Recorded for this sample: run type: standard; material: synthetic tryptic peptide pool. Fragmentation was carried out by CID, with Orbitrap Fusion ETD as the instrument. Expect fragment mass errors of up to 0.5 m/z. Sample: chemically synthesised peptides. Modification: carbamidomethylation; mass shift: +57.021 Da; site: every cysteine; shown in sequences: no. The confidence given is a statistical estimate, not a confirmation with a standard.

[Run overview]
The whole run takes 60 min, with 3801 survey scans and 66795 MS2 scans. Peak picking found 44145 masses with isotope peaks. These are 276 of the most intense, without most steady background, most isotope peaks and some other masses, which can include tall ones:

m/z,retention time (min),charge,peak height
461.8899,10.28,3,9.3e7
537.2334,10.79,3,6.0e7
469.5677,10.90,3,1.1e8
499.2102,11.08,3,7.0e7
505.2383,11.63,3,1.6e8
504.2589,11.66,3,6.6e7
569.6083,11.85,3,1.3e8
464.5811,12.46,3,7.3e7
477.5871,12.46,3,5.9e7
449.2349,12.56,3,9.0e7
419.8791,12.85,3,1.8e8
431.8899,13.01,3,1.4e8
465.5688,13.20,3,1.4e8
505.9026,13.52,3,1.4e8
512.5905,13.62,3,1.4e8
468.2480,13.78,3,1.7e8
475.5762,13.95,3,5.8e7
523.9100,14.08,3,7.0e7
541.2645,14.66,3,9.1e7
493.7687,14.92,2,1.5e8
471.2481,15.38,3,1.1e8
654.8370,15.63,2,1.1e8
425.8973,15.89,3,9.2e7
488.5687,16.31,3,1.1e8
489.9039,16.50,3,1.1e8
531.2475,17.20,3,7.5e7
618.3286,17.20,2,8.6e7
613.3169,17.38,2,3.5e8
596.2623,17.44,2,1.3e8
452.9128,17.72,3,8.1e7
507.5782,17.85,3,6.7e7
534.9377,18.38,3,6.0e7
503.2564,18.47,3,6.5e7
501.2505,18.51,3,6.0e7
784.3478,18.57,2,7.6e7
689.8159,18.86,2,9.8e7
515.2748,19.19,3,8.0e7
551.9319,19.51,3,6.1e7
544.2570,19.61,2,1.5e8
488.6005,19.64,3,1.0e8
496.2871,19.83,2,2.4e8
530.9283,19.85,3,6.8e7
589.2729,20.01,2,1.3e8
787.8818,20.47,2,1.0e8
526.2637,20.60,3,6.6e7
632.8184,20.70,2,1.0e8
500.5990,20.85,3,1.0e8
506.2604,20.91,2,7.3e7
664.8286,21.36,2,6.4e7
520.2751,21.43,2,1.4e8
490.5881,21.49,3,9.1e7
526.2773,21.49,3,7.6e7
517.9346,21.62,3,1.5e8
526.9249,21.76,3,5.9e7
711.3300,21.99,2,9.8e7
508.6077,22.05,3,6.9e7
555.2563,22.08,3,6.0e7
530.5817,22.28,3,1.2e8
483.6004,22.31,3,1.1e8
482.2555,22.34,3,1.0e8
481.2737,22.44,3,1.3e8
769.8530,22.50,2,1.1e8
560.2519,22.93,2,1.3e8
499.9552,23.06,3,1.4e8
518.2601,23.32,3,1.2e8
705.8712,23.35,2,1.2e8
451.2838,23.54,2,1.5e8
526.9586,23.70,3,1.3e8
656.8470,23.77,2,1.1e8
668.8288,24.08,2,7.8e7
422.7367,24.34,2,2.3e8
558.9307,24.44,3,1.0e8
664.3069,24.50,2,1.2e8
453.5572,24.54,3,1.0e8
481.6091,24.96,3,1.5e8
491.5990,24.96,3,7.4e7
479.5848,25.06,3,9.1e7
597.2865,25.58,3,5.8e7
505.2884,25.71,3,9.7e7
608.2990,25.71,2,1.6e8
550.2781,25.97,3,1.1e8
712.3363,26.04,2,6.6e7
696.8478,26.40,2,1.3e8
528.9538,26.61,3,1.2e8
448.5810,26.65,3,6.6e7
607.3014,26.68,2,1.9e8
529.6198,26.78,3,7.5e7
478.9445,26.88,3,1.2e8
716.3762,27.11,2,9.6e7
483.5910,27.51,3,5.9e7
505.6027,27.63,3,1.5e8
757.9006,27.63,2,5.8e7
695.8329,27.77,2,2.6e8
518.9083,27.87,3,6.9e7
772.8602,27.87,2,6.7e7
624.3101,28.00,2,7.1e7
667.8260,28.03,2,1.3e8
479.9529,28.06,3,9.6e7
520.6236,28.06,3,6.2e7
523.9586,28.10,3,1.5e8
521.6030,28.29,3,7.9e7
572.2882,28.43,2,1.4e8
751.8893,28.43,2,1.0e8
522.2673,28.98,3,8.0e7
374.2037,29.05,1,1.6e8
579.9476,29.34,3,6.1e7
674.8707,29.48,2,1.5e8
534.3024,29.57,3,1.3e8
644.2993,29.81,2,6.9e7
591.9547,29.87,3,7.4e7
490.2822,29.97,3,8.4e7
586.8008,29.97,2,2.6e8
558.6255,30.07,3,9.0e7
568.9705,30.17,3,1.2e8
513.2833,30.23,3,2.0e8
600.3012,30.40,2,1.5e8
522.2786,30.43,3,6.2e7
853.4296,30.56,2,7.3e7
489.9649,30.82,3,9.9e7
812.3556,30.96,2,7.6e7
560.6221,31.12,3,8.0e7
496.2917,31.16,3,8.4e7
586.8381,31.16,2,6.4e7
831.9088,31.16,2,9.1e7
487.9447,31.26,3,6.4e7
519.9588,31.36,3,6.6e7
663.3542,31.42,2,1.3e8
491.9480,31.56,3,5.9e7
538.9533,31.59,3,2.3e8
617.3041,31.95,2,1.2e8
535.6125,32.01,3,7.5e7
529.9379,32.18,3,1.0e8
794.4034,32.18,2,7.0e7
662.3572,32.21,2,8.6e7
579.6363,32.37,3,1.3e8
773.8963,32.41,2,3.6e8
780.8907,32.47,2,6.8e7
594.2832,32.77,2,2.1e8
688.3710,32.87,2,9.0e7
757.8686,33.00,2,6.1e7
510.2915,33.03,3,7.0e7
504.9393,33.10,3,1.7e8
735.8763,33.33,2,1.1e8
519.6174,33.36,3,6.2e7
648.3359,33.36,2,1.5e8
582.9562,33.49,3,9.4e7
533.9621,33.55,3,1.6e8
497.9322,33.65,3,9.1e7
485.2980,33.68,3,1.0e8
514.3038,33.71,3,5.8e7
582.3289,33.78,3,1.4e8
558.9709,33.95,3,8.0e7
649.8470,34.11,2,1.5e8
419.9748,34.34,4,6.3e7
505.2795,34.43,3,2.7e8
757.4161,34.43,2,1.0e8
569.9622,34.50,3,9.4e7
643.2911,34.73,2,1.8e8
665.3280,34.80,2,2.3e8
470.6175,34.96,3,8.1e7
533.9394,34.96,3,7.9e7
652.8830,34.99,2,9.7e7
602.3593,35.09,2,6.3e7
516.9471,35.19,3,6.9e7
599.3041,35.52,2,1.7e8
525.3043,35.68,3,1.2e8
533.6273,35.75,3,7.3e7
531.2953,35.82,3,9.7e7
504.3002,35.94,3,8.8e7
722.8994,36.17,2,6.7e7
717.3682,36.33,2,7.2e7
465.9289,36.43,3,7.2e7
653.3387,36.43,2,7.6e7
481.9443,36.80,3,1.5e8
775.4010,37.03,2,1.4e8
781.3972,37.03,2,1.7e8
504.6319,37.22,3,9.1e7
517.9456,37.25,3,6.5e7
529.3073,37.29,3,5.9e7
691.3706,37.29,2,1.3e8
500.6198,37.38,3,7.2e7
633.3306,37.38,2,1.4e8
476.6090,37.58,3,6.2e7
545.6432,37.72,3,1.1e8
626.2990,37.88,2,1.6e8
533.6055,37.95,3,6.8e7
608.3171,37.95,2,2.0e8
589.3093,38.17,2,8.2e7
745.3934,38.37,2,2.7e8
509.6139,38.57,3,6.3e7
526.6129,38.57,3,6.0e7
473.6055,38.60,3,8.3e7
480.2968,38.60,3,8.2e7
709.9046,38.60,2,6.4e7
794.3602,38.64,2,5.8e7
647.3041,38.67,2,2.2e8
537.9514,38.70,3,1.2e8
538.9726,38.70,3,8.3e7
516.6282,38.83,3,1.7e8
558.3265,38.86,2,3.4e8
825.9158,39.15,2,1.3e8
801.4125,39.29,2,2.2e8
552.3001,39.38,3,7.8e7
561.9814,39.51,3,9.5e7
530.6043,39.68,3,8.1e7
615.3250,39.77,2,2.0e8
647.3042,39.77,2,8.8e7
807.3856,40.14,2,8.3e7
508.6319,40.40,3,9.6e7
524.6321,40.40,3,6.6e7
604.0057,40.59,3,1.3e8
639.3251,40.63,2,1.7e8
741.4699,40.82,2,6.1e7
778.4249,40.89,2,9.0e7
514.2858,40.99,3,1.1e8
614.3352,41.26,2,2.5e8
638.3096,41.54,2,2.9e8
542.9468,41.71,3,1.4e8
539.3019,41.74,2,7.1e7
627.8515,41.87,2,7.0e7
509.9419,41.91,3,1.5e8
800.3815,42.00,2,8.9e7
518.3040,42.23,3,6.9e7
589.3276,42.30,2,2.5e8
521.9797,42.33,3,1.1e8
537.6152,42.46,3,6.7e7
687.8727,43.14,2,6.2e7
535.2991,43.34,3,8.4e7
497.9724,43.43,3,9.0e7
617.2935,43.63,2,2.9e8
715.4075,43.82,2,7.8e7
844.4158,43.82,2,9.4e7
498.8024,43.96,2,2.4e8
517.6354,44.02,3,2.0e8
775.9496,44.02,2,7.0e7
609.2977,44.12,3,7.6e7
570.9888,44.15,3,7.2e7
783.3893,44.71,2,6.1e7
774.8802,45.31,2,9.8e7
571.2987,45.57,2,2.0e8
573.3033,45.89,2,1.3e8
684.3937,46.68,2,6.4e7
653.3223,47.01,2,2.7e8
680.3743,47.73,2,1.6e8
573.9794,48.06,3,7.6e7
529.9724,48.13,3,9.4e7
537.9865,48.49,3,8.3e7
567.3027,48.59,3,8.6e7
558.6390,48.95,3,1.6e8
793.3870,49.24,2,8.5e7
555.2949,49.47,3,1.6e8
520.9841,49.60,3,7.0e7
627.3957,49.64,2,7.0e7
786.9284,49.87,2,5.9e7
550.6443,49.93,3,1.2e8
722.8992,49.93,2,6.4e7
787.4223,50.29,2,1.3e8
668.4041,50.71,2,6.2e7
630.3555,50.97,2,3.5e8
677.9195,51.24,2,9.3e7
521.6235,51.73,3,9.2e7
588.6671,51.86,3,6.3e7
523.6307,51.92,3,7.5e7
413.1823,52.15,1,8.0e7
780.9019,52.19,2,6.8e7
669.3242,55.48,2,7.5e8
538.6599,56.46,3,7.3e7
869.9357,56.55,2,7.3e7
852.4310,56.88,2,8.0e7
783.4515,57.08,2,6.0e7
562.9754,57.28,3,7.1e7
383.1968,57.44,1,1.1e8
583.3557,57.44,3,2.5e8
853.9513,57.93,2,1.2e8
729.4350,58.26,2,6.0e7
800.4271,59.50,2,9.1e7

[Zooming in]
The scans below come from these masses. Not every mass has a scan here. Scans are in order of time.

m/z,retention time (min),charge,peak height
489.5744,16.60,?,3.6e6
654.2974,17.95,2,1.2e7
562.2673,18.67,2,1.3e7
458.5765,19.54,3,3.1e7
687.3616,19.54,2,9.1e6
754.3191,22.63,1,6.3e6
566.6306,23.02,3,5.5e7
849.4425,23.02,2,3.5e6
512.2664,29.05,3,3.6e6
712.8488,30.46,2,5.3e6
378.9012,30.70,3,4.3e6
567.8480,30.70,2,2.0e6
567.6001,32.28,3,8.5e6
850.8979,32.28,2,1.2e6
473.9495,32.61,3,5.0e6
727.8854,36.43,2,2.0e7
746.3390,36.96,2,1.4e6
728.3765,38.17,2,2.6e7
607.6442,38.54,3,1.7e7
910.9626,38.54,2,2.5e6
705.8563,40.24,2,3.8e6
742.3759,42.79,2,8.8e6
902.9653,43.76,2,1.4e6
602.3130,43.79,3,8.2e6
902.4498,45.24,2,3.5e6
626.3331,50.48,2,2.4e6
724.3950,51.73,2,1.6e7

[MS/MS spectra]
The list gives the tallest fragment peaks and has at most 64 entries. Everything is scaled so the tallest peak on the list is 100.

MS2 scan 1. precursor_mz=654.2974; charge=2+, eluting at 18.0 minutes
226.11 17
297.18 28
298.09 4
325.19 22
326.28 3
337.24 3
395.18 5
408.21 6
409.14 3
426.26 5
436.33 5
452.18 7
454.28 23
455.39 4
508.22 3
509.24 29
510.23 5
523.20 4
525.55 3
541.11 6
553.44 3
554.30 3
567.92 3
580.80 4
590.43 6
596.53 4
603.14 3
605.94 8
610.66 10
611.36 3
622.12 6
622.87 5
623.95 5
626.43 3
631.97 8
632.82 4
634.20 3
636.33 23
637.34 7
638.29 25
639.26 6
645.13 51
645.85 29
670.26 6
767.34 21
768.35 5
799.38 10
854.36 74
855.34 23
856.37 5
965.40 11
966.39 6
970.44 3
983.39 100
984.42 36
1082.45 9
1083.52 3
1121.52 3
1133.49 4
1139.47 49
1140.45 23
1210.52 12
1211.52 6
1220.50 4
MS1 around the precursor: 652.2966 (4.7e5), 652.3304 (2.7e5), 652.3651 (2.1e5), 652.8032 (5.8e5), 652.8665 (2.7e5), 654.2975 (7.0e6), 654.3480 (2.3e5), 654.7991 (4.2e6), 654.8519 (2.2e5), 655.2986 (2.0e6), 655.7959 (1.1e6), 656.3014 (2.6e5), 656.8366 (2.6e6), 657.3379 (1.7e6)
Putative peptide: PAGVESEEGGGYR
Assignment confidence: 99%
What each peak is:
mz,ion
226.11,b(3)
297.18,a(4)
325.19,b(4)
395.18,y(3)
426.26,a(5)
436.33,b(5)-H2O
452.18,y(4)
454.28,b(5)
455.39,b(5) M+1
509.24,y(5)
510.23,y(5) M+1
523.20,b(6)-H2O
605.94,y(12)++
638.29,y(6)
639.26,y(6) M+1
645.13,parent-H2O++
670.26,b(7)
767.34,y(7)
768.35,y(7) M+1
799.38,b(8)
854.36,y(8)
855.34,y(8) M+1
856.37,b(9)
965.40,y(9)-H2O
970.44,b(11)
983.39,y(9)
984.42,y(9) M+1
1082.45,y(10)
1083.52,y(10) M+1
1121.52,y(11)-H2O
1133.49,b(12)
1139.47,y(11)
1140.45,y(11) M+1
1210.52,y(12)
1211.52,y(12) M+1

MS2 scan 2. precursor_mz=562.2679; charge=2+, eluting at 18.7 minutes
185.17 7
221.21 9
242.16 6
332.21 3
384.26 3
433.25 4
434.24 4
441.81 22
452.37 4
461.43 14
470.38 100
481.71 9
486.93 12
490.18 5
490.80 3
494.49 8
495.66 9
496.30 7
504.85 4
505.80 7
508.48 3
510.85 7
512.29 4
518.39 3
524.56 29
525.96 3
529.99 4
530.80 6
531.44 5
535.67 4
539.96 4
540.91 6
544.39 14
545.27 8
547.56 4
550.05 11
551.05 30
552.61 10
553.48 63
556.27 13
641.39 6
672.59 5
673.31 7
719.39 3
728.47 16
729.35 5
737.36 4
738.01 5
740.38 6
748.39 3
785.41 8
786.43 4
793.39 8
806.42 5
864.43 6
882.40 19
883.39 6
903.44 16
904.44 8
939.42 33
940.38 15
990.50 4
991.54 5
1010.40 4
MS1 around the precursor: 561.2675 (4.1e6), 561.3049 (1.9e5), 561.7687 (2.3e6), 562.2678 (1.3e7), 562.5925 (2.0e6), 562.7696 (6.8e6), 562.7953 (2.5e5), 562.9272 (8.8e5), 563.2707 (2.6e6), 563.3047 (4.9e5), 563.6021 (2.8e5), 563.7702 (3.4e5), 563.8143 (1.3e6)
Putative peptide: LAGPGSEKYSD
Assignment confidence: 99%
What each peak is:
mz,ion
185.17,b(2)
221.21,y(2)
242.16,b(3)
384.26,y(3)
441.81,y(8)++
461.43,y(9)-H2O++
470.38,y(9)++
505.80,y(10)++
512.29,y(4)
553.48,parent-H2O++
641.39,y(5)
728.47,y(6)
729.35,y(6) M+1
740.38,b(8)
785.41,y(7)
786.43,y(7) M+1
864.43,y(8)-H2O
882.40,y(8)
883.39,y(8) M+1
903.44,b(9)
904.44,b(9) M+1
939.42,y(9)
940.38,y(9) M+1
990.50,b(10)
1010.40,y(10)

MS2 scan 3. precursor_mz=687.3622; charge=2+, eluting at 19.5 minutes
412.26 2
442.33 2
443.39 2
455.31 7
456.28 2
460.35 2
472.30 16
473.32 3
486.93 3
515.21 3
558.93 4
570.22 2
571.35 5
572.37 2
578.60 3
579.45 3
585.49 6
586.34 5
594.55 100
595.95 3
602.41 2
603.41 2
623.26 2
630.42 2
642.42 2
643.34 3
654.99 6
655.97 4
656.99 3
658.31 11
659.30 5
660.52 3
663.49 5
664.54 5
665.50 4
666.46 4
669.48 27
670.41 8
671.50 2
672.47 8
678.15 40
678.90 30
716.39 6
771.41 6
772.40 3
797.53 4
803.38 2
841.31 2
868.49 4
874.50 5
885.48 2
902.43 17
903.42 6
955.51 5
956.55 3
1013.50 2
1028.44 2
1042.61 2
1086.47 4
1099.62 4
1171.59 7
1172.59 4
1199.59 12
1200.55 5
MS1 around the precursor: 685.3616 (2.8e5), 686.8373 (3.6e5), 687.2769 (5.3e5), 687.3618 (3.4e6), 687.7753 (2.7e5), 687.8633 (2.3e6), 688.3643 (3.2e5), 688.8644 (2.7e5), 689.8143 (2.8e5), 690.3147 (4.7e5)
Putative peptide: GEAGSSARSVPSIR
Assignment confidence: 99%
What each peak is:
mz,ion
455.31,y(4)-NH3
456.28,y(4)-NH3 M+1
472.30,y(4)
473.32,y(4) M+1
571.35,y(5)
572.37,y(5) M+1
594.55,y(12)++
658.31,y(6)
659.30,y(6) M+1
678.15,parent-H2O++
716.39,b(8)
797.53,y(7)-NH3
803.38,b(9)
868.49,y(8)-NH3
902.43,b(10)
903.42,b(10) M+1
955.51,y(9)-NH3
956.55,y(9)-NH3 M+1
1042.61,y(10)-NH3
1086.47,b(12)
1099.62,y(11)-NH3
1171.59,a(13)
1199.59,b(13)
1200.55,b(13) M+1

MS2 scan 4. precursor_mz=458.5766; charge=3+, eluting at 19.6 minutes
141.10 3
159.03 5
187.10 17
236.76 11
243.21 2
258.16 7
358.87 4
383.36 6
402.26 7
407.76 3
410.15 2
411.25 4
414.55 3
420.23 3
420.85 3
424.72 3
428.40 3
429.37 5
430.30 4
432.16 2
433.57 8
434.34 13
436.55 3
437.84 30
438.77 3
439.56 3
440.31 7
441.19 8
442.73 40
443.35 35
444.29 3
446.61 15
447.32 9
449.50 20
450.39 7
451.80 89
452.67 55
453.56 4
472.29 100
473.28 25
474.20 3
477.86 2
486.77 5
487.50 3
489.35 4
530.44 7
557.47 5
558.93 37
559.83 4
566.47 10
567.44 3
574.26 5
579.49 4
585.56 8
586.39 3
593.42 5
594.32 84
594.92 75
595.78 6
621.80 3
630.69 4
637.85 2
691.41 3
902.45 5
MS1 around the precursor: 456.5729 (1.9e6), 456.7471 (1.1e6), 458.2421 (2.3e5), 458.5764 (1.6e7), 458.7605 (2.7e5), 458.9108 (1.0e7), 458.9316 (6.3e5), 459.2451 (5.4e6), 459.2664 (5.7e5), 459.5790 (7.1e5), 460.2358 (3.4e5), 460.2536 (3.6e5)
The same neutral mass as scan 3, in a different charge state and at about the same time. Shared peaks include scan 3's b(10), y(4) and y(12)++.
Putative peptide: GEAGSSARSVPSIR
Assignment confidence: 99%
What each peak is:
mz,ion
159.03,a(2)
187.10,b(2)
236.76,y(4)++
258.16,b(3)
358.87,b(8)++
407.76,y(7)++
434.34,y(8)-H2O++
443.35,y(8)++
451.80,b(10)++
472.29,y(4)
473.28,y(4) M+1
486.77,y(9)++
489.35,b(6)
530.44,y(10)++
558.93,y(11)++
585.56,y(12)-H2O++
594.32,y(12)++
902.45,b(10)

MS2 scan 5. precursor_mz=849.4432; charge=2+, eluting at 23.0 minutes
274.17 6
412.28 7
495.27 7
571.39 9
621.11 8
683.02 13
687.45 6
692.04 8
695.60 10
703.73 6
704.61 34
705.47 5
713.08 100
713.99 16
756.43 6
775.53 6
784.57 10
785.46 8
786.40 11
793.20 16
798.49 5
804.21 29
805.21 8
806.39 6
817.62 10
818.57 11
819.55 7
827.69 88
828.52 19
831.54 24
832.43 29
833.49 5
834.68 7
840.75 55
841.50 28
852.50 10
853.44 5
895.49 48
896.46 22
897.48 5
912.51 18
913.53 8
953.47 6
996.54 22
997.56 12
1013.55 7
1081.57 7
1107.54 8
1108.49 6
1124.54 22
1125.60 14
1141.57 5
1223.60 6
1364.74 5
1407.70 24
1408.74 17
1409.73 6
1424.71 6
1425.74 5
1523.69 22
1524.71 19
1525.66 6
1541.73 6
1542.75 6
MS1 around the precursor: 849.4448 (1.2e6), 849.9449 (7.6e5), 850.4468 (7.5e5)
Putative peptide: LCPSVQTPQVQRER
Assignment confidence: 99%
What each peak is:
mz,ion
274.17,b(2)
571.39,y(9)++ or y(4)-NH3
621.11,y(10)++
687.45,y(5)
713.08,y(12)++
786.40,b(7)
793.20,y(13)++
798.49,y(6)-NH3
840.75,parent-H2O++
895.49,y(7)-NH3
896.46,y(7)-NH3 M+1
912.51,y(7)
913.53,y(7) M+1
996.54,y(8)-NH3
997.56,y(8)-NH3 M+1
1013.55,y(8)
1124.54,y(9)-NH3
1125.60,y(9)-NH3 M+1
1141.57,y(9)
1223.60,y(10)-NH3
1407.70,y(12)-NH3
1408.74,y(12)-NH3 M+1
1424.71,y(12)
1425.74,y(12) M+1
1523.69,b(13)
1524.71,b(13) M+1

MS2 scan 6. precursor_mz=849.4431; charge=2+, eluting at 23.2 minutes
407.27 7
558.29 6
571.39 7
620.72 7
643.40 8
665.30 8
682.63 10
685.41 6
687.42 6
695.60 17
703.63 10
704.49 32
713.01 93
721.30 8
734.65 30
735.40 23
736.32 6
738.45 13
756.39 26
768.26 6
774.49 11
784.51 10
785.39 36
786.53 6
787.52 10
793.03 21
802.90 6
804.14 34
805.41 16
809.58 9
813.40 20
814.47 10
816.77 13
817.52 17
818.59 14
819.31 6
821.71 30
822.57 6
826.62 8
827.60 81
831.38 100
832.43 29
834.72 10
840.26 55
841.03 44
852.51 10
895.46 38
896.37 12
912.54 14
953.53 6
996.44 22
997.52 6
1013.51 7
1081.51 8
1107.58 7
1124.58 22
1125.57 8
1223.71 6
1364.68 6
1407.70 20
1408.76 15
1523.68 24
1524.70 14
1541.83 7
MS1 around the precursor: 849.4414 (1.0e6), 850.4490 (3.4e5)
The same precursor as scan 5 and at about the same time. The peaks in common include scan 5's b(13), y(5), y(7), y(8), y(10)++, y(12)++ and y(13)++.
Putative peptide: LCPSVQTPQVQRER
Assignment confidence: 99%
What each peak is:
mz,ion
620.72,y(10)++
685.41,b(6)
687.42,y(5)
713.01,y(12)++
768.26,b(7)-H2O
793.03,y(13)++
840.26,parent-H2O++
895.46,y(7)-NH3
896.37,y(7)-NH3 M+1
912.54,y(7)
996.44,y(8)-NH3
997.52,y(8)-NH3 M+1
1013.51,y(8)
1124.58,y(9)-NH3
1125.57,y(9)-NH3 M+1
1223.71,y(10)-NH3
1407.70,y(12)-NH3
1408.76,y(12)-NH3 M+1
1523.68,b(13)
1524.70,b(13) M+1

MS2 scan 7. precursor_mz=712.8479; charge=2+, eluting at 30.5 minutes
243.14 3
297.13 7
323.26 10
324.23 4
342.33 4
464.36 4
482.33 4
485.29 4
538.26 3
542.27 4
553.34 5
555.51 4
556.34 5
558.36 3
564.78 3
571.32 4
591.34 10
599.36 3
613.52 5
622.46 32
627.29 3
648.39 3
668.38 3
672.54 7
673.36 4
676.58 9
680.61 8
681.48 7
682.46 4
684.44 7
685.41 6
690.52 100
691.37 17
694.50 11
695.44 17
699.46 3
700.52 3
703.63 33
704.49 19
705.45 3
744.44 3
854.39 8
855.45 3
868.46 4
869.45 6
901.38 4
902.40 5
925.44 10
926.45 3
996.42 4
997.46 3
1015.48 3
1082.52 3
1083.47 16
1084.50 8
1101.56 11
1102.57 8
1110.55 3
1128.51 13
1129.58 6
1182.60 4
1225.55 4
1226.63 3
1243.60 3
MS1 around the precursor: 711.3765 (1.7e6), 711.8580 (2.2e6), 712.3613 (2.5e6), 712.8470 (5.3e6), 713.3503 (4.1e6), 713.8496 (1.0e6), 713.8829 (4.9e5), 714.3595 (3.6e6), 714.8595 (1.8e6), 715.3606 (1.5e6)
Putative peptide: ELVSAAKSDNLDY
Assignment confidence: 99%
What each peak is:
mz,ion
243.14,b(2)
297.13,y(2)
342.33,b(3)
482.33,b(5)-H2O
542.27,y(10)++
553.34,b(6)-H2O
571.32,b(6)
622.46,b(12)++
648.39,y(12)++
699.46,b(7)
703.63,parent-H2O++
854.39,y(7)
855.45,y(7) M+1
901.38,b(9)
925.44,y(8)
926.45,y(8) M+1
996.42,y(9)
1015.48,b(10)
1083.47,y(10)
1084.50,y(10) M+1
1110.55,b(11)-H2O
1128.51,b(11)
1129.58,b(11) M+1
1182.60,y(11)
1225.55,b(12)-H2O
1243.60,b(12)

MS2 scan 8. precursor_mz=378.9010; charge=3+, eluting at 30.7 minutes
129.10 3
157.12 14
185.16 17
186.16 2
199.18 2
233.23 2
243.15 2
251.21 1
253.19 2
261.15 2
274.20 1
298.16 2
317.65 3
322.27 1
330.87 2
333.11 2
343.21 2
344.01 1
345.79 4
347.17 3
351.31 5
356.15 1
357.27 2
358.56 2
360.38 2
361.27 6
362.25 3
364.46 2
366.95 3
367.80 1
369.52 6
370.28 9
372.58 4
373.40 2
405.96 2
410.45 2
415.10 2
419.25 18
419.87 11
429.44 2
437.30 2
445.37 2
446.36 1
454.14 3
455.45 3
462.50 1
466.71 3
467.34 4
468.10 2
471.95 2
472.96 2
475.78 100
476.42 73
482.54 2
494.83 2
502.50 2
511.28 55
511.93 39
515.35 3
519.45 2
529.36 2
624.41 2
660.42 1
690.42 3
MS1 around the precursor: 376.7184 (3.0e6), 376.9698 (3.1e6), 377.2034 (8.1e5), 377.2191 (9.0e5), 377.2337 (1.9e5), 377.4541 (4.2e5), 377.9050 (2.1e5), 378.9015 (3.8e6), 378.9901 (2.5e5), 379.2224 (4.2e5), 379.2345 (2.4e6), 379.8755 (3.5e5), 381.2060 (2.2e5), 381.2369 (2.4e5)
Putative peptide: LAIFSKQISK
Assignment confidence: 99%
What each peak is:
mz,ion
129.10,y(1)-H2O
157.12,a(2)
185.16,b(2)
345.79,y(6)++
347.17,y(3)
419.25,y(7)++
445.37,b(4)
475.78,y(8)++
511.28,y(9)++
690.42,y(6)

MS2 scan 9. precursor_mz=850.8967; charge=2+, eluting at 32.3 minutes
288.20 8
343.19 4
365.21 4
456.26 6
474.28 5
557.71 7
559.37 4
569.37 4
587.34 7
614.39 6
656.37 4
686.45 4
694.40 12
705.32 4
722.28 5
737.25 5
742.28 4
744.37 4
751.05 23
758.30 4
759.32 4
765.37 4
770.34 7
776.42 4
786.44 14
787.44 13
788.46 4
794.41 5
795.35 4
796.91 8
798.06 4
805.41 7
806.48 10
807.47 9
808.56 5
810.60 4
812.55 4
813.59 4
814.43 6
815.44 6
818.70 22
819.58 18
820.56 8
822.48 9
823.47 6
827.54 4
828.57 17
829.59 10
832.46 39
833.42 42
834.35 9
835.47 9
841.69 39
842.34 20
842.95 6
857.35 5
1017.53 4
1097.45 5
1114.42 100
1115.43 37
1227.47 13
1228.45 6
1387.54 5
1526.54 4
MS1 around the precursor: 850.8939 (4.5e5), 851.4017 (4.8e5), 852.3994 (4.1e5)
Putative peptide: SLLCLPCSNSQEHR
Assignment confidence: 99%
What each peak is:
mz,ion
456.26,b(4)-H2O
474.28,b(4)
557.71,y(9)++
559.37,a(5)
587.34,b(5)
614.39,y(10)++
694.40,y(11)++
751.05,y(12)++
770.34,y(6)
841.69,parent-H2O++
857.35,y(7)
1097.45,y(9)-NH3
1114.42,y(9)
1115.43,y(9) M+1
1227.47,y(10)
1228.45,y(10) M+1
1387.54,y(11)
1526.54,b(13)

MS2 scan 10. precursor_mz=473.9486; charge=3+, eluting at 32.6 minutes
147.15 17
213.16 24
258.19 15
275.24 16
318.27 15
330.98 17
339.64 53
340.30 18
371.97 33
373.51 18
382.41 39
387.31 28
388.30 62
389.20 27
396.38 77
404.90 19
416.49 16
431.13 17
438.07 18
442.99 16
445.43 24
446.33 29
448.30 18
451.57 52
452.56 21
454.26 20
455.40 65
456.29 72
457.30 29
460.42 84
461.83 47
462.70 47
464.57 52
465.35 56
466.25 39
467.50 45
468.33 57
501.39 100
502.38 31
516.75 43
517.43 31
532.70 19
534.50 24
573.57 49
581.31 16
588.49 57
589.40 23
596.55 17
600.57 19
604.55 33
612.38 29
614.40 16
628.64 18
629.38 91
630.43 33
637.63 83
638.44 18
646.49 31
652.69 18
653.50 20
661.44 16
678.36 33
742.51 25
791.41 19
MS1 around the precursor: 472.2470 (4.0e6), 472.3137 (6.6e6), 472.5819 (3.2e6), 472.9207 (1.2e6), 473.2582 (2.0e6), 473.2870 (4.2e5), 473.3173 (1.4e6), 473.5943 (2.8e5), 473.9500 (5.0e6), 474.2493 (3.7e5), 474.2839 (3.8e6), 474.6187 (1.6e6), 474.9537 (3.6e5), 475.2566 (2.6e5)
Putative peptide: KHSLPDIQLLQK
Assignment confidence: 99%
What each peak is:
mz,ion
147.15,y(1)
258.19,y(2)-NH3
275.24,y(2)
339.64,b(6)++
371.97,y(6)++
387.31,b(7)-H2O++
388.30,y(3)
396.38,b(7)++
448.30,b(4)-H2O
460.42,b(8)++
468.33,parent-H2O+++
501.39,y(4)
502.38,y(4) M+1
516.75,b(9)++
534.50,y(9)++
573.57,b(10)++
612.38,y(5)-NH3
629.38,y(5)
630.43,y(5) M+1
637.63,b(11)++
646.49,y(11)++
678.36,b(6)
742.51,y(6)
791.41,b(7)

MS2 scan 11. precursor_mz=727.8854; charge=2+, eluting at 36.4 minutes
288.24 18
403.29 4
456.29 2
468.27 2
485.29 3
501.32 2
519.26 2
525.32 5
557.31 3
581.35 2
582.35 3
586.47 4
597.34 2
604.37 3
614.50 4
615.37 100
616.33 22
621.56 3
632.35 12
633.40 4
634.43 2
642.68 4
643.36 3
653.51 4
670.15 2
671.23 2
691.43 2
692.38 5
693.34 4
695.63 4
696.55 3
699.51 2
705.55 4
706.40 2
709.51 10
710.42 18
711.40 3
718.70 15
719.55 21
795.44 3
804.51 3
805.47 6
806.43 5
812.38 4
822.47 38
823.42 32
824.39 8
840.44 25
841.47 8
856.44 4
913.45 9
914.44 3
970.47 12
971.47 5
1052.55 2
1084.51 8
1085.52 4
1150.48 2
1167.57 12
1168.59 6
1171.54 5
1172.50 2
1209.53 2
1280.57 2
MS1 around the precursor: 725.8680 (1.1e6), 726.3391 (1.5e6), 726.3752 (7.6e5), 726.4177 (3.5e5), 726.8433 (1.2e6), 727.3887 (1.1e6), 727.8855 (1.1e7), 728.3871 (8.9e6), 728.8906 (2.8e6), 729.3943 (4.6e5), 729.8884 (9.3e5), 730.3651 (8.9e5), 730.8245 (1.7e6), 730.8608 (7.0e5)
Putative peptide: LGLSNGGQIPDDLR
Assignment confidence: 99%
What each peak is:
mz,ion
288.24,y(2)
403.29,y(3)
468.27,b(5)-NH3
485.29,b(5)
525.32,b(6)-NH3
581.35,b(7)-H2O
582.35,b(7)-NH3
586.47,y(11)++
597.34,y(5)-H2O
615.37,y(5)
616.33,y(5) M+1
710.42,y(6)-H2O or b(8)-NH3
718.70,parent-H2O++
822.47,b(9)-H2O
840.44,b(9)
841.47,b(9) M+1
856.44,y(7)
913.45,y(8)
914.44,y(8) M+1
970.47,y(9)
971.47,y(9) M+1
1052.55,b(11)
1084.51,y(10)
1085.52,y(10) M+1
1150.48,b(12)-NH3
1167.57,b(12)
1168.59,b(12) M+1
1171.54,y(11)
1172.50,y(11) M+1
1280.57,b(13)

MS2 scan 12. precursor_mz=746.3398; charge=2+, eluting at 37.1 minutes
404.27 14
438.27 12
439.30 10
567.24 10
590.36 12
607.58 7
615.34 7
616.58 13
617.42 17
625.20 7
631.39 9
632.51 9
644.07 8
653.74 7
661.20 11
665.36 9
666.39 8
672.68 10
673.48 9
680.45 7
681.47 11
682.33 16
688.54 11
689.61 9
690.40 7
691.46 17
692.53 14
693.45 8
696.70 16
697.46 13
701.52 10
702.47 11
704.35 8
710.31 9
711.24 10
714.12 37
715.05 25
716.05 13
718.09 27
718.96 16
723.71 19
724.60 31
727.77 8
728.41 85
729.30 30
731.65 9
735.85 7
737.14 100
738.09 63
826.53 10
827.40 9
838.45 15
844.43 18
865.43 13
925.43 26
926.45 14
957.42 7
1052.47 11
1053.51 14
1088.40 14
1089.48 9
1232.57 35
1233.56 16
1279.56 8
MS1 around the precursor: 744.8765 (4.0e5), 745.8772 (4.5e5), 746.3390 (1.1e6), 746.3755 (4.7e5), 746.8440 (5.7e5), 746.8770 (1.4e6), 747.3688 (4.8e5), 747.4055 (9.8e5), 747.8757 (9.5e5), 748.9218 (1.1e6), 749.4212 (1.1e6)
Putative peptide: VCGSYSFTWSAAR
Assignment confidence: 99%
What each peak is:
mz,ion
404.27,y(4) or b(4)
567.24,b(5)
590.36,y(5)
691.46,y(6)
737.14,parent-H2O++
838.45,y(7)
925.43,y(8)
926.45,y(8) M+1
1088.40,b(9) or y(9)
1232.57,y(11)
1233.56,y(11) M+1

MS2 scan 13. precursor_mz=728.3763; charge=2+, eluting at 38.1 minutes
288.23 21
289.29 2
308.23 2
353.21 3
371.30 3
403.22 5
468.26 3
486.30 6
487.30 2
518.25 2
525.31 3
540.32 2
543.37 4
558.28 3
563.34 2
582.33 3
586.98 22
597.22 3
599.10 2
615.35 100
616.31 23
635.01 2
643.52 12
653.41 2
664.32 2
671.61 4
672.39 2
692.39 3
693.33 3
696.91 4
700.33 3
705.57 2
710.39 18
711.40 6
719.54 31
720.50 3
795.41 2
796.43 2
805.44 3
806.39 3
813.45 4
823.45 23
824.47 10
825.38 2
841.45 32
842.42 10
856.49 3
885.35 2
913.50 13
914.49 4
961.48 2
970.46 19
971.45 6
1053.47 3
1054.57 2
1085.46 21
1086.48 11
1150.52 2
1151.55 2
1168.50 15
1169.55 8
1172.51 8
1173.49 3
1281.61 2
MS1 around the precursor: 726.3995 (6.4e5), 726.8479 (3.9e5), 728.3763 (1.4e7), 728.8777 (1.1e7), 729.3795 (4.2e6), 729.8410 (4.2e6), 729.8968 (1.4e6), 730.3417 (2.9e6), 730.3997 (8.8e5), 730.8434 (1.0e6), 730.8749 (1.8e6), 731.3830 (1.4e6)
Against scan 11, the neutral mass is about 0.98 Da heavier. The peaks in common include scan 11's y(2), y(3), y(5), y(7), y(8) and y(9).
Putative peptide: LGLSN(+0.98)GGQIPDDLR
Assignment confidence: 98%
What each peak is:
mz,ion
288.23,y(2)
353.21,b(4)-H2O
371.30,b(4)
403.22,y(3)
468.26,b(5)-H2O
486.30,b(5)
487.30,b(5) M+1
518.25,y(4)
525.31,b(6)-H2O
582.33,b(7)-H2O
586.98,y(11)++
597.22,y(5)-H2O
615.35,y(5)
616.31,y(5) M+1
643.52,y(12)++
700.33,a(8)
710.39,b(8)-H2O or y(6)-H2O
719.54,parent-H2O++
813.45,a(9)
823.45,b(9)-H2O
824.47,b(9)-H2O M+1
841.45,b(9)
842.42,b(9) M+1
856.49,y(7)
913.50,y(8)
914.49,y(8) M+1
970.46,y(9)
971.45,y(9) M+1
1053.47,b(11)
1054.57,b(11) M+1
1085.46,y(10)
1086.48,y(10) M+1
1150.52,b(12)-H2O
1168.50,b(12)
1169.55,b(12) M+1
1172.51,y(11)
1173.49,y(11) M+1
1281.61,b(13)

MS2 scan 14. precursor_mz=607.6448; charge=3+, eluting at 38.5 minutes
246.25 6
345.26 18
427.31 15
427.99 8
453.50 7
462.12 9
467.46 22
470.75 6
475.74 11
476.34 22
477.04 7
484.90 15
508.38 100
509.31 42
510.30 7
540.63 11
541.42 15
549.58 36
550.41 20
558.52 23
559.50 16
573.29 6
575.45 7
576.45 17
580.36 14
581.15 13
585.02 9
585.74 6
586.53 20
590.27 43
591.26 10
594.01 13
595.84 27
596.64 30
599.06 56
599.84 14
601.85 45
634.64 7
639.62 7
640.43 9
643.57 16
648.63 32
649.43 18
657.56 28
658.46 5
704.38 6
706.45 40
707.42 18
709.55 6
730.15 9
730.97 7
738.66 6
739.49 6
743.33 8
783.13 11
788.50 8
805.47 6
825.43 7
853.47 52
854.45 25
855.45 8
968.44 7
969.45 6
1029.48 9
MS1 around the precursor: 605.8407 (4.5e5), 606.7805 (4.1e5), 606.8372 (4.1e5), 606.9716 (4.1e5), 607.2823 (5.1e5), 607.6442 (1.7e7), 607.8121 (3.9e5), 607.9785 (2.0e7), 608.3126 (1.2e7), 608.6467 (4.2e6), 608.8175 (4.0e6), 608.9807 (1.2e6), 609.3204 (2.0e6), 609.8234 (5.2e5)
Putative peptide: QKFWNTYM(+15.99)VVYVAR
Assignment confidence: 99%
What each peak is:
mz,ion
246.25,y(2)
345.26,y(3)
427.31,y(7)++
475.74,b(7)-H2O++
484.90,b(7)++
508.38,y(4)
509.31,y(4) M+1
558.52,b(8)++
573.29,b(4)-NH3
590.27,b(4)
591.26,b(4) M+1
601.85,parent-H2O+++
657.56,b(10)++
704.38,b(5)
706.45,y(6)
707.42,y(6) M+1
709.55,y(11)++
783.13,y(12)++
788.50,b(12)++
805.47,b(6)
853.47,y(7)
854.45,y(7) M+1
968.44,b(7)

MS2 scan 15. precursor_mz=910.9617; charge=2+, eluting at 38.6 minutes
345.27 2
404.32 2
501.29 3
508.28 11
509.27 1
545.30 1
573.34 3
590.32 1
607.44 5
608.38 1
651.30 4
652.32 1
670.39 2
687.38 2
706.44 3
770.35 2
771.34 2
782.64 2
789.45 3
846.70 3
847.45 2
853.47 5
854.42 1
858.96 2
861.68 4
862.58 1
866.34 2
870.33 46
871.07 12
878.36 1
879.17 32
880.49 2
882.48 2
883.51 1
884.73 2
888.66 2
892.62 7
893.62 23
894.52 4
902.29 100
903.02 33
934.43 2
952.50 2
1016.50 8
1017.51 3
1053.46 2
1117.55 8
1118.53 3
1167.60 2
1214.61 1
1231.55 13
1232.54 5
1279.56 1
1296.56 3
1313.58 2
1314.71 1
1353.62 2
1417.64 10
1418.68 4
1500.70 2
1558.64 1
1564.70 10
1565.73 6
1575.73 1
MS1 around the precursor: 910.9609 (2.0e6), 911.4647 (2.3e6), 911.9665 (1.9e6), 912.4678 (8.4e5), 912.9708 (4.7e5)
Same neutral mass as scan 14, in a different charge state and at about the same time. The peaks in common include scan 14's y(4), y(6) and y(7).
Putative peptide: QKFWNTYM(+15.99)VVYVAR
Assignment confidence: 99%
What each peak is:
mz,ion
404.32,b(3)
508.28,y(4)
509.27,y(4) M+1
573.34,b(4)-NH3
687.38,b(5)-NH3
706.44,y(6)
853.47,y(7)
854.42,y(7) M+1
902.29,parent-H2O++
1016.50,y(8)
1017.51,y(8) M+1
1117.55,y(9)
1118.53,y(9) M+1
1231.55,y(10)
1232.54,y(10) M+1
1296.56,b(10)-NH3
1313.58,b(10)
1314.71,b(10) M+1
1417.64,y(11)
1418.68,y(11) M+1
1564.70,y(12)
1565.73,y(12) M+1
1575.73,b(12)

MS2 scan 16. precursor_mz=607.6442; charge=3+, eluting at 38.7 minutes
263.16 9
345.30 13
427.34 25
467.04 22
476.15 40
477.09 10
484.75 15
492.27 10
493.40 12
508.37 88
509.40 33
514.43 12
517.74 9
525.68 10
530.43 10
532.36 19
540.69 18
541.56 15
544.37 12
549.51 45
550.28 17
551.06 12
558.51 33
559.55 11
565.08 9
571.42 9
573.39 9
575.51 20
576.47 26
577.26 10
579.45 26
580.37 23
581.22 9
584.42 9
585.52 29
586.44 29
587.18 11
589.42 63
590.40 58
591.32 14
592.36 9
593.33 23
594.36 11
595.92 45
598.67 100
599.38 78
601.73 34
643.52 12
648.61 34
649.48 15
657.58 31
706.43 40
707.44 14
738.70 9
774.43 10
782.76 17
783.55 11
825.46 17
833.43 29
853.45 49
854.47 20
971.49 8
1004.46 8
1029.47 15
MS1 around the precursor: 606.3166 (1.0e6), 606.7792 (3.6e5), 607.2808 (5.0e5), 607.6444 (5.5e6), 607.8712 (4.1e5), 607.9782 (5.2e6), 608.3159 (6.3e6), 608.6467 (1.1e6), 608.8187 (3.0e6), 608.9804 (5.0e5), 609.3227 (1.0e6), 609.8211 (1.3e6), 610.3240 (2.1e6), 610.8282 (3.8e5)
Same precursor as scan 14 and at about the same time. The peaks in common include scan 14's b(7)++, b(8)++, b(10)++, y(3), y(4), y(6), y(7) and y(7)++.
Putative peptide: QKFWNTYM(+15.99)VVYVAR
Assignment confidence: 99%
What each peak is:
mz,ion
345.30,y(3)
427.34,y(7)++
484.75,b(7)++
508.37,y(4)
509.40,y(4) M+1
549.51,b(8)-H2O++
558.51,b(8)++
573.39,b(4)-NH3
589.42,y(5)-H2O
601.73,parent-H2O+++
657.58,b(10)++
706.43,y(6)
707.44,y(6) M+1
853.45,y(7)
854.47,y(7) M+1

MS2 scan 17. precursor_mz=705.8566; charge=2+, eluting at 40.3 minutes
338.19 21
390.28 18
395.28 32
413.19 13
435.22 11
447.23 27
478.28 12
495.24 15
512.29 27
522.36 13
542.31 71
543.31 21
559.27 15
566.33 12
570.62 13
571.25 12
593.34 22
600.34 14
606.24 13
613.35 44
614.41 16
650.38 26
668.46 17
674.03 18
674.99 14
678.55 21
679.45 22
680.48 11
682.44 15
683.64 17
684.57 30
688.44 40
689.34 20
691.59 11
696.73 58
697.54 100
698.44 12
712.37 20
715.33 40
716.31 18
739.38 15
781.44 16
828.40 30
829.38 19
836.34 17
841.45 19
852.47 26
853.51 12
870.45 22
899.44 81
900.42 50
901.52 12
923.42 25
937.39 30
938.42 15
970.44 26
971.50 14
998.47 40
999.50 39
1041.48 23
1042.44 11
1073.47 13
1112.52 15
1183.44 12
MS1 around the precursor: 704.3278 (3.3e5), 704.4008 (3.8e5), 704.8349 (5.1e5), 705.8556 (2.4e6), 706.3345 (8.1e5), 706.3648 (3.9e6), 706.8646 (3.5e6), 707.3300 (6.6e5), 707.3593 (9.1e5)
Putative peptide: LNNAVALDFDYR
Assignment confidence: 99%
What each peak is:
mz,ion
338.19,y(2)
395.28,b(4)-H2O
413.19,b(4)
435.22,y(3)-H2O
495.24,b(5)-NH3
512.29,b(5)
566.33,b(6)-NH3
600.34,y(4)
668.46,a(7)
679.45,b(7)-NH3
680.48,b(7)-NH3 M+1
696.73,parent-H2O++
715.33,y(5)
716.31,y(5) M+1
828.40,y(6)
829.38,y(6) M+1
899.44,y(7)
900.42,y(7) M+1
998.47,y(8)
1073.47,b(10)
1183.44,y(10)

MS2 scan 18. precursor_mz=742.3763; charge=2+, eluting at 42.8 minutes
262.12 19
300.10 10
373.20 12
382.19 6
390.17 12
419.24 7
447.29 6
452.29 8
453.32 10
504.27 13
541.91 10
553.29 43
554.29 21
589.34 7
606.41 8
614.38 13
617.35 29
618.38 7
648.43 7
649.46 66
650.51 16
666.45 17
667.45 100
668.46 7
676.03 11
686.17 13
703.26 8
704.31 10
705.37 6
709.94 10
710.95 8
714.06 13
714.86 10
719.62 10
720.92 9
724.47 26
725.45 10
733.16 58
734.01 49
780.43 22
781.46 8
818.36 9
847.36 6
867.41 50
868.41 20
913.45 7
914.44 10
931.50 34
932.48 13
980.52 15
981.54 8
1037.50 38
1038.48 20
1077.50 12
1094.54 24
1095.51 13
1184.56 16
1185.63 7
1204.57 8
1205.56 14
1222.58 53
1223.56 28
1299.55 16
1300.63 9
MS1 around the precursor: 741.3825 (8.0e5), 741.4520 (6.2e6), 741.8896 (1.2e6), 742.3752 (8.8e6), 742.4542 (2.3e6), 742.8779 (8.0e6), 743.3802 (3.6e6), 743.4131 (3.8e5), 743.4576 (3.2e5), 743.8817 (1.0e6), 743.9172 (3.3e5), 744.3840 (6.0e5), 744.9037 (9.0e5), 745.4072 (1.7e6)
Putative peptide: IADFGLSNLYQKD
Assignment confidence: 99%
What each peak is:
mz,ion
262.12,y(2)
300.10,b(3)
373.20,y(3)-NH3
390.17,y(3)
419.24,a(4)
447.29,b(4)
504.27,b(5)
553.29,y(4)
554.29,y(4) M+1
589.34,a(6)
617.35,b(6)
618.38,b(6) M+1
648.43,y(5)-H2O
666.45,y(5)
676.03,b(12)++
704.31,b(7)
733.16,parent-H2O++
780.43,y(6)
781.46,y(6) M+1
818.36,b(8)
867.41,y(7)
868.41,y(7) M+1
913.45,b(9)-H2O
914.44,b(9)-NH3
931.50,b(9)
932.48,b(9) M+1
980.52,y(8)
981.54,y(8) M+1
1037.50,y(9)
1038.48,y(9) M+1
1077.50,b(10)-NH3
1094.54,b(10)
1095.51,b(10) M+1
1184.56,y(10)
1185.63,y(10) M+1
1204.57,b(11)-H2O
1205.56,b(11)-NH3
1222.58,b(11)
1223.56,b(11) M+1
1299.55,y(11)
1300.63,y(11) M+1

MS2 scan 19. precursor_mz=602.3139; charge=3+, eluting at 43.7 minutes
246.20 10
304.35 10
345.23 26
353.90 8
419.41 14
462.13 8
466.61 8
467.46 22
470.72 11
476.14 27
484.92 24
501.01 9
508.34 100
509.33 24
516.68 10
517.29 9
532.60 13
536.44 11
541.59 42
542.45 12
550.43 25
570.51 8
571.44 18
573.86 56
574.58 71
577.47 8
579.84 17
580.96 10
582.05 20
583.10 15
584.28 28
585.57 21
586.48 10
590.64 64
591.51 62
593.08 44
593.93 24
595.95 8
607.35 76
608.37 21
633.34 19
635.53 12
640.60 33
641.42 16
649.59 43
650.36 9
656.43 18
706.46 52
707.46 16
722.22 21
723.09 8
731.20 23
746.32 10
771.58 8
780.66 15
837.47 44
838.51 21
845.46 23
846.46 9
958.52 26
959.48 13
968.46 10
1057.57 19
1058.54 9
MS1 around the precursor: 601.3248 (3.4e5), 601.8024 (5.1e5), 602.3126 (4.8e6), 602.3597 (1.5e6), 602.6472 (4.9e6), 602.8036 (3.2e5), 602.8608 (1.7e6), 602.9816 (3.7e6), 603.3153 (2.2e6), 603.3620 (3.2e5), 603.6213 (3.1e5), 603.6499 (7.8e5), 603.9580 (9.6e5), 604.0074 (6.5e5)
Relative to scan 15, the neutral mass is about 15.99 Da lighter. Recurring here: scan 15's y(4) and y(6). Shifted by that mass: scan 15's y(7) to 837.47.
Putative peptide: QKFWNTYMVVYVAR
Assignment confidence: 99%
What each peak is:
mz,ion
246.20,y(2)
304.35,y(5)++
345.23,y(3)
353.90,y(6)++
419.41,y(7)++
484.92,b(7)++
501.01,y(8)++
508.34,y(4)
509.33,y(4) M+1
550.43,b(8)++
595.95,parent-H2O+++
607.35,y(5)
649.59,b(10)++
706.46,y(6)
707.46,y(6) M+1
731.20,b(11)++
771.58,b(12)-H2O++
780.66,b(12)++
837.47,y(7)
838.51,y(7) M+1
968.46,b(7)

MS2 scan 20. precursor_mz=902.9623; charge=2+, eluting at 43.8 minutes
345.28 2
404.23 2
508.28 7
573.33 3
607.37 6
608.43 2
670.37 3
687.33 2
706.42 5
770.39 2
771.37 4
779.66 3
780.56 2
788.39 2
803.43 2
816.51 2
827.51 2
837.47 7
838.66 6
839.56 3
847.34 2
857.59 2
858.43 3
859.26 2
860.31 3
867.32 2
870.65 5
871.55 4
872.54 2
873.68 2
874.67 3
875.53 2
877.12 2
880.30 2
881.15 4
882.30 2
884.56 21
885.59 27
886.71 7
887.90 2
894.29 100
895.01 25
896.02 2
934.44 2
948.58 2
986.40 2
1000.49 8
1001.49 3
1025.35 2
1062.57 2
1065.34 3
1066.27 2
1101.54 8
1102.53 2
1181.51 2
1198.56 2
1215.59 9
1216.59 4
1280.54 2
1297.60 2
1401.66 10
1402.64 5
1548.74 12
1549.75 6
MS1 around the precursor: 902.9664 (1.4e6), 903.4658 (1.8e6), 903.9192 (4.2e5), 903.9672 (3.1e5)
Same neutral mass as scan 19, at another charge and at about the same time. Shared peaks include that scan's y(4), y(5), y(6) and y(7).
Putative peptide: QKFWNTYMVVYVAR
Assignment confidence: 99%
What each peak is:
mz,ion
404.23,b(3)
508.28,y(4)
573.33,b(4)-NH3
607.37,y(5)
608.43,y(5) M+1
687.33,b(5)-NH3
706.42,y(6)
788.39,b(6)-NH3
837.47,y(7)
894.29,parent-H2O++
1000.49,y(8)
1001.49,y(8) M+1
1101.54,y(9)
1102.53,y(9) M+1
1215.59,y(10)
1216.59,y(10) M+1
1297.60,b(10)
1401.66,y(11)
1402.64,y(11) M+1
1548.74,y(12)
1549.75,y(12) M+1

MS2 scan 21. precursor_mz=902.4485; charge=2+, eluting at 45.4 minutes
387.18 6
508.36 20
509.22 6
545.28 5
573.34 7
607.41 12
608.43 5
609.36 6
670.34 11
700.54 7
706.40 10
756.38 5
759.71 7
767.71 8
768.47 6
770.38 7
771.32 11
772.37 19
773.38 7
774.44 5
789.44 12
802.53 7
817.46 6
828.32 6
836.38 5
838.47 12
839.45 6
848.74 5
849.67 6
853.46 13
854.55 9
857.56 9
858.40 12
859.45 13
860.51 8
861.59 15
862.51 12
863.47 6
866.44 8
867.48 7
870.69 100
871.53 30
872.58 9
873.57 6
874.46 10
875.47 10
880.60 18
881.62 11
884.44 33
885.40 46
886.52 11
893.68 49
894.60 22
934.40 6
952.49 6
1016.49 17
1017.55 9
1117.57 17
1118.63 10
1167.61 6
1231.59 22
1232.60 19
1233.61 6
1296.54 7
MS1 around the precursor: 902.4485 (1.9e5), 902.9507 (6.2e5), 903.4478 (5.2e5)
Relative to scan 15, the neutral mass is about 17.03 Da lighter. The peaks in common include scan 15's y(4), y(6), y(7), y(8), y(9) and y(10). Shifted by that mass: that scan's b(3) to 387.18, b(10) to 1296.54.
Putative peptide: (-17.03)-QKFWNTYM(+15.99)VVYVAR
Assignment confidence: 99%
What each peak is:
mz,ion
387.18,b(3)
508.36,y(4)
509.22,y(4) M+1
545.28,a(4)
573.34,b(4)
607.41,y(5)
608.43,y(5) M+1
670.34,b(5)-NH3
706.40,y(6)
770.38,b(6)-H2O
771.32,b(6)-NH3
836.38,y(7)-NH3
853.46,y(7)
893.68,parent-H2O++
934.40,b(7)-NH3
1016.49,y(8)
1017.55,y(8) M+1
1117.57,y(9)
1118.63,y(9) M+1
1231.59,y(10)
1232.60,y(10) M+1
1296.54,b(10)

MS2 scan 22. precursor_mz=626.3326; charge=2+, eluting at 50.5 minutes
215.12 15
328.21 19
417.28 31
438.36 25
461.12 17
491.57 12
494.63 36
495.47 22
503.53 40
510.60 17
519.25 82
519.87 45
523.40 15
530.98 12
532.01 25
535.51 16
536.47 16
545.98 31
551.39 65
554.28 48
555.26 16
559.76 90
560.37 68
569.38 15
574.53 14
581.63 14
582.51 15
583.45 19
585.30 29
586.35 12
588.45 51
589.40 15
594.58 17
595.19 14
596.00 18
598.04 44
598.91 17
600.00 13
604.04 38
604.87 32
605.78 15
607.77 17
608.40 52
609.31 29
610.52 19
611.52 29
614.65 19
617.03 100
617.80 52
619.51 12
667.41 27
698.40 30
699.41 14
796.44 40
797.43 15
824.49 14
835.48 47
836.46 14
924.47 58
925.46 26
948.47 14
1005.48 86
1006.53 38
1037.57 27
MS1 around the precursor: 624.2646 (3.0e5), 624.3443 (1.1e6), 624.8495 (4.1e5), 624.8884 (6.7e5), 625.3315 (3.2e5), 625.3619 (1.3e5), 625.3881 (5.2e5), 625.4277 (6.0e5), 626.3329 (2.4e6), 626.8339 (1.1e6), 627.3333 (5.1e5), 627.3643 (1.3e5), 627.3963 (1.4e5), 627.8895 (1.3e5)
Putative peptide: DVIQELHLGLD
Assignment confidence: 99%
What each peak is:
mz,ion
215.12,b(2)
328.21,b(3)
417.28,y(4)
503.53,b(9)++
519.25,y(9)++
554.28,y(5)
555.26,y(5) M+1
585.30,b(5)
586.35,b(5) M+1
617.03,parent-H2O++
667.41,y(6)
698.40,b(6)
699.41,b(6) M+1
796.44,y(7)
797.43,y(7) M+1
835.48,b(7)
836.46,b(7) M+1
924.47,y(8)
925.46,y(8) M+1
948.47,b(8)
1005.48,b(9)
1006.53,b(9) M+1
1037.57,y(9)

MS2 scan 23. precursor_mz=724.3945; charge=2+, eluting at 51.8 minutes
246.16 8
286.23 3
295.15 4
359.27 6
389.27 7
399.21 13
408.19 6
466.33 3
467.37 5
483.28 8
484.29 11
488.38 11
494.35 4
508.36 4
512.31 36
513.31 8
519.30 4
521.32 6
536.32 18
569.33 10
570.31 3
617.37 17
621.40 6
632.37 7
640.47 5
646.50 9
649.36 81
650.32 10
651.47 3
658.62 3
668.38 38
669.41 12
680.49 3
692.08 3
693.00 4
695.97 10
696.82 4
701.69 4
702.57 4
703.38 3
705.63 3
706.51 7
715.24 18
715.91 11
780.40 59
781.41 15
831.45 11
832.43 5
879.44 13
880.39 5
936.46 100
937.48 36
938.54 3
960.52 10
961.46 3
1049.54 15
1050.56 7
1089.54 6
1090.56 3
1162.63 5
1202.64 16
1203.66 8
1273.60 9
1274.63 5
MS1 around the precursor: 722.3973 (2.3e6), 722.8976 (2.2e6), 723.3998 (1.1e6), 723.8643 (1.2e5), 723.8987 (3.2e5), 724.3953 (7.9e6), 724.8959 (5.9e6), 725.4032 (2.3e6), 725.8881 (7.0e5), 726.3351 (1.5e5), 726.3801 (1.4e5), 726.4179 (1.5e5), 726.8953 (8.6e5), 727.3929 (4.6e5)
Putative peptide: GVELLGVYERELA
Assignment confidence: 98%
What each peak is:
mz,ion
286.23,b(3)
399.21,b(4)
484.29,a(5)
488.38,y(4)
494.35,b(5)-H2O
512.31,b(5)
513.31,b(5) M+1
569.33,b(6)
570.31,b(6) M+1
617.37,y(5)
640.47,a(7)
646.50,y(11)++
668.38,b(7)
669.41,b(7) M+1
695.97,y(12)++
715.24,parent-H2O++
780.40,y(6)
781.41,y(6) M+1
831.45,b(8)
832.43,b(8) M+1
879.44,y(7)
880.39,y(7) M+1
936.46,y(8)
937.48,y(8) M+1
960.52,b(9)
961.46,b(9) M+1
1049.54,y(9)
1050.56,y(9) M+1
1162.63,y(10)
1273.60,y(11)-H2O

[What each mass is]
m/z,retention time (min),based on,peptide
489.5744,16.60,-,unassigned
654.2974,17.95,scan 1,PAGVESEEGGGYR
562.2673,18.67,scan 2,LAGPGSEKYSD
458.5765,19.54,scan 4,GEAGSSARSVPSIR
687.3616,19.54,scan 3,GEAGSSARSVPSIR
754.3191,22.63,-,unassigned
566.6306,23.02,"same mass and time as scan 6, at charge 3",LCPSVQTPQVQRER
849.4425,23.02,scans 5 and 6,LCPSVQTPQVQRER
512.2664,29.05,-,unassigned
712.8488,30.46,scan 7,ELVSAAKSDNLDY
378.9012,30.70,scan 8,LAIFSKQISK
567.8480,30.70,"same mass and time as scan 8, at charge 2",LAIFSKQISK
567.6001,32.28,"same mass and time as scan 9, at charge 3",SLLCLPCSNSQEHR
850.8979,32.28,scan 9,SLLCLPCSNSQEHR
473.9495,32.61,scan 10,KHSLPDIQLLQK
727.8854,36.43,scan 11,LGLSNGGQIPDDLR
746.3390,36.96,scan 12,VCGSYSFTWSAAR
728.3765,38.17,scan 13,LGLSN(+0.98)GGQIPDDLR
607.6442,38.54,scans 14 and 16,QKFWNTYM(+15.99)VVYVAR
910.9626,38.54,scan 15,QKFWNTYM(+15.99)VVYVAR
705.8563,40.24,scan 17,LNNAVALDFDYR
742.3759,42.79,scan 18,IADFGLSNLYQKD
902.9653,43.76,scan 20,QKFWNTYMVVYVAR
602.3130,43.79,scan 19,QKFWNTYMVVYVAR
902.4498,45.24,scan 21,(-17.03)-QKFWNTYM(+15.99)VVYVAR
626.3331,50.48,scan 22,DVIQELHLGLD
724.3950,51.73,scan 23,GVELLGVYERELA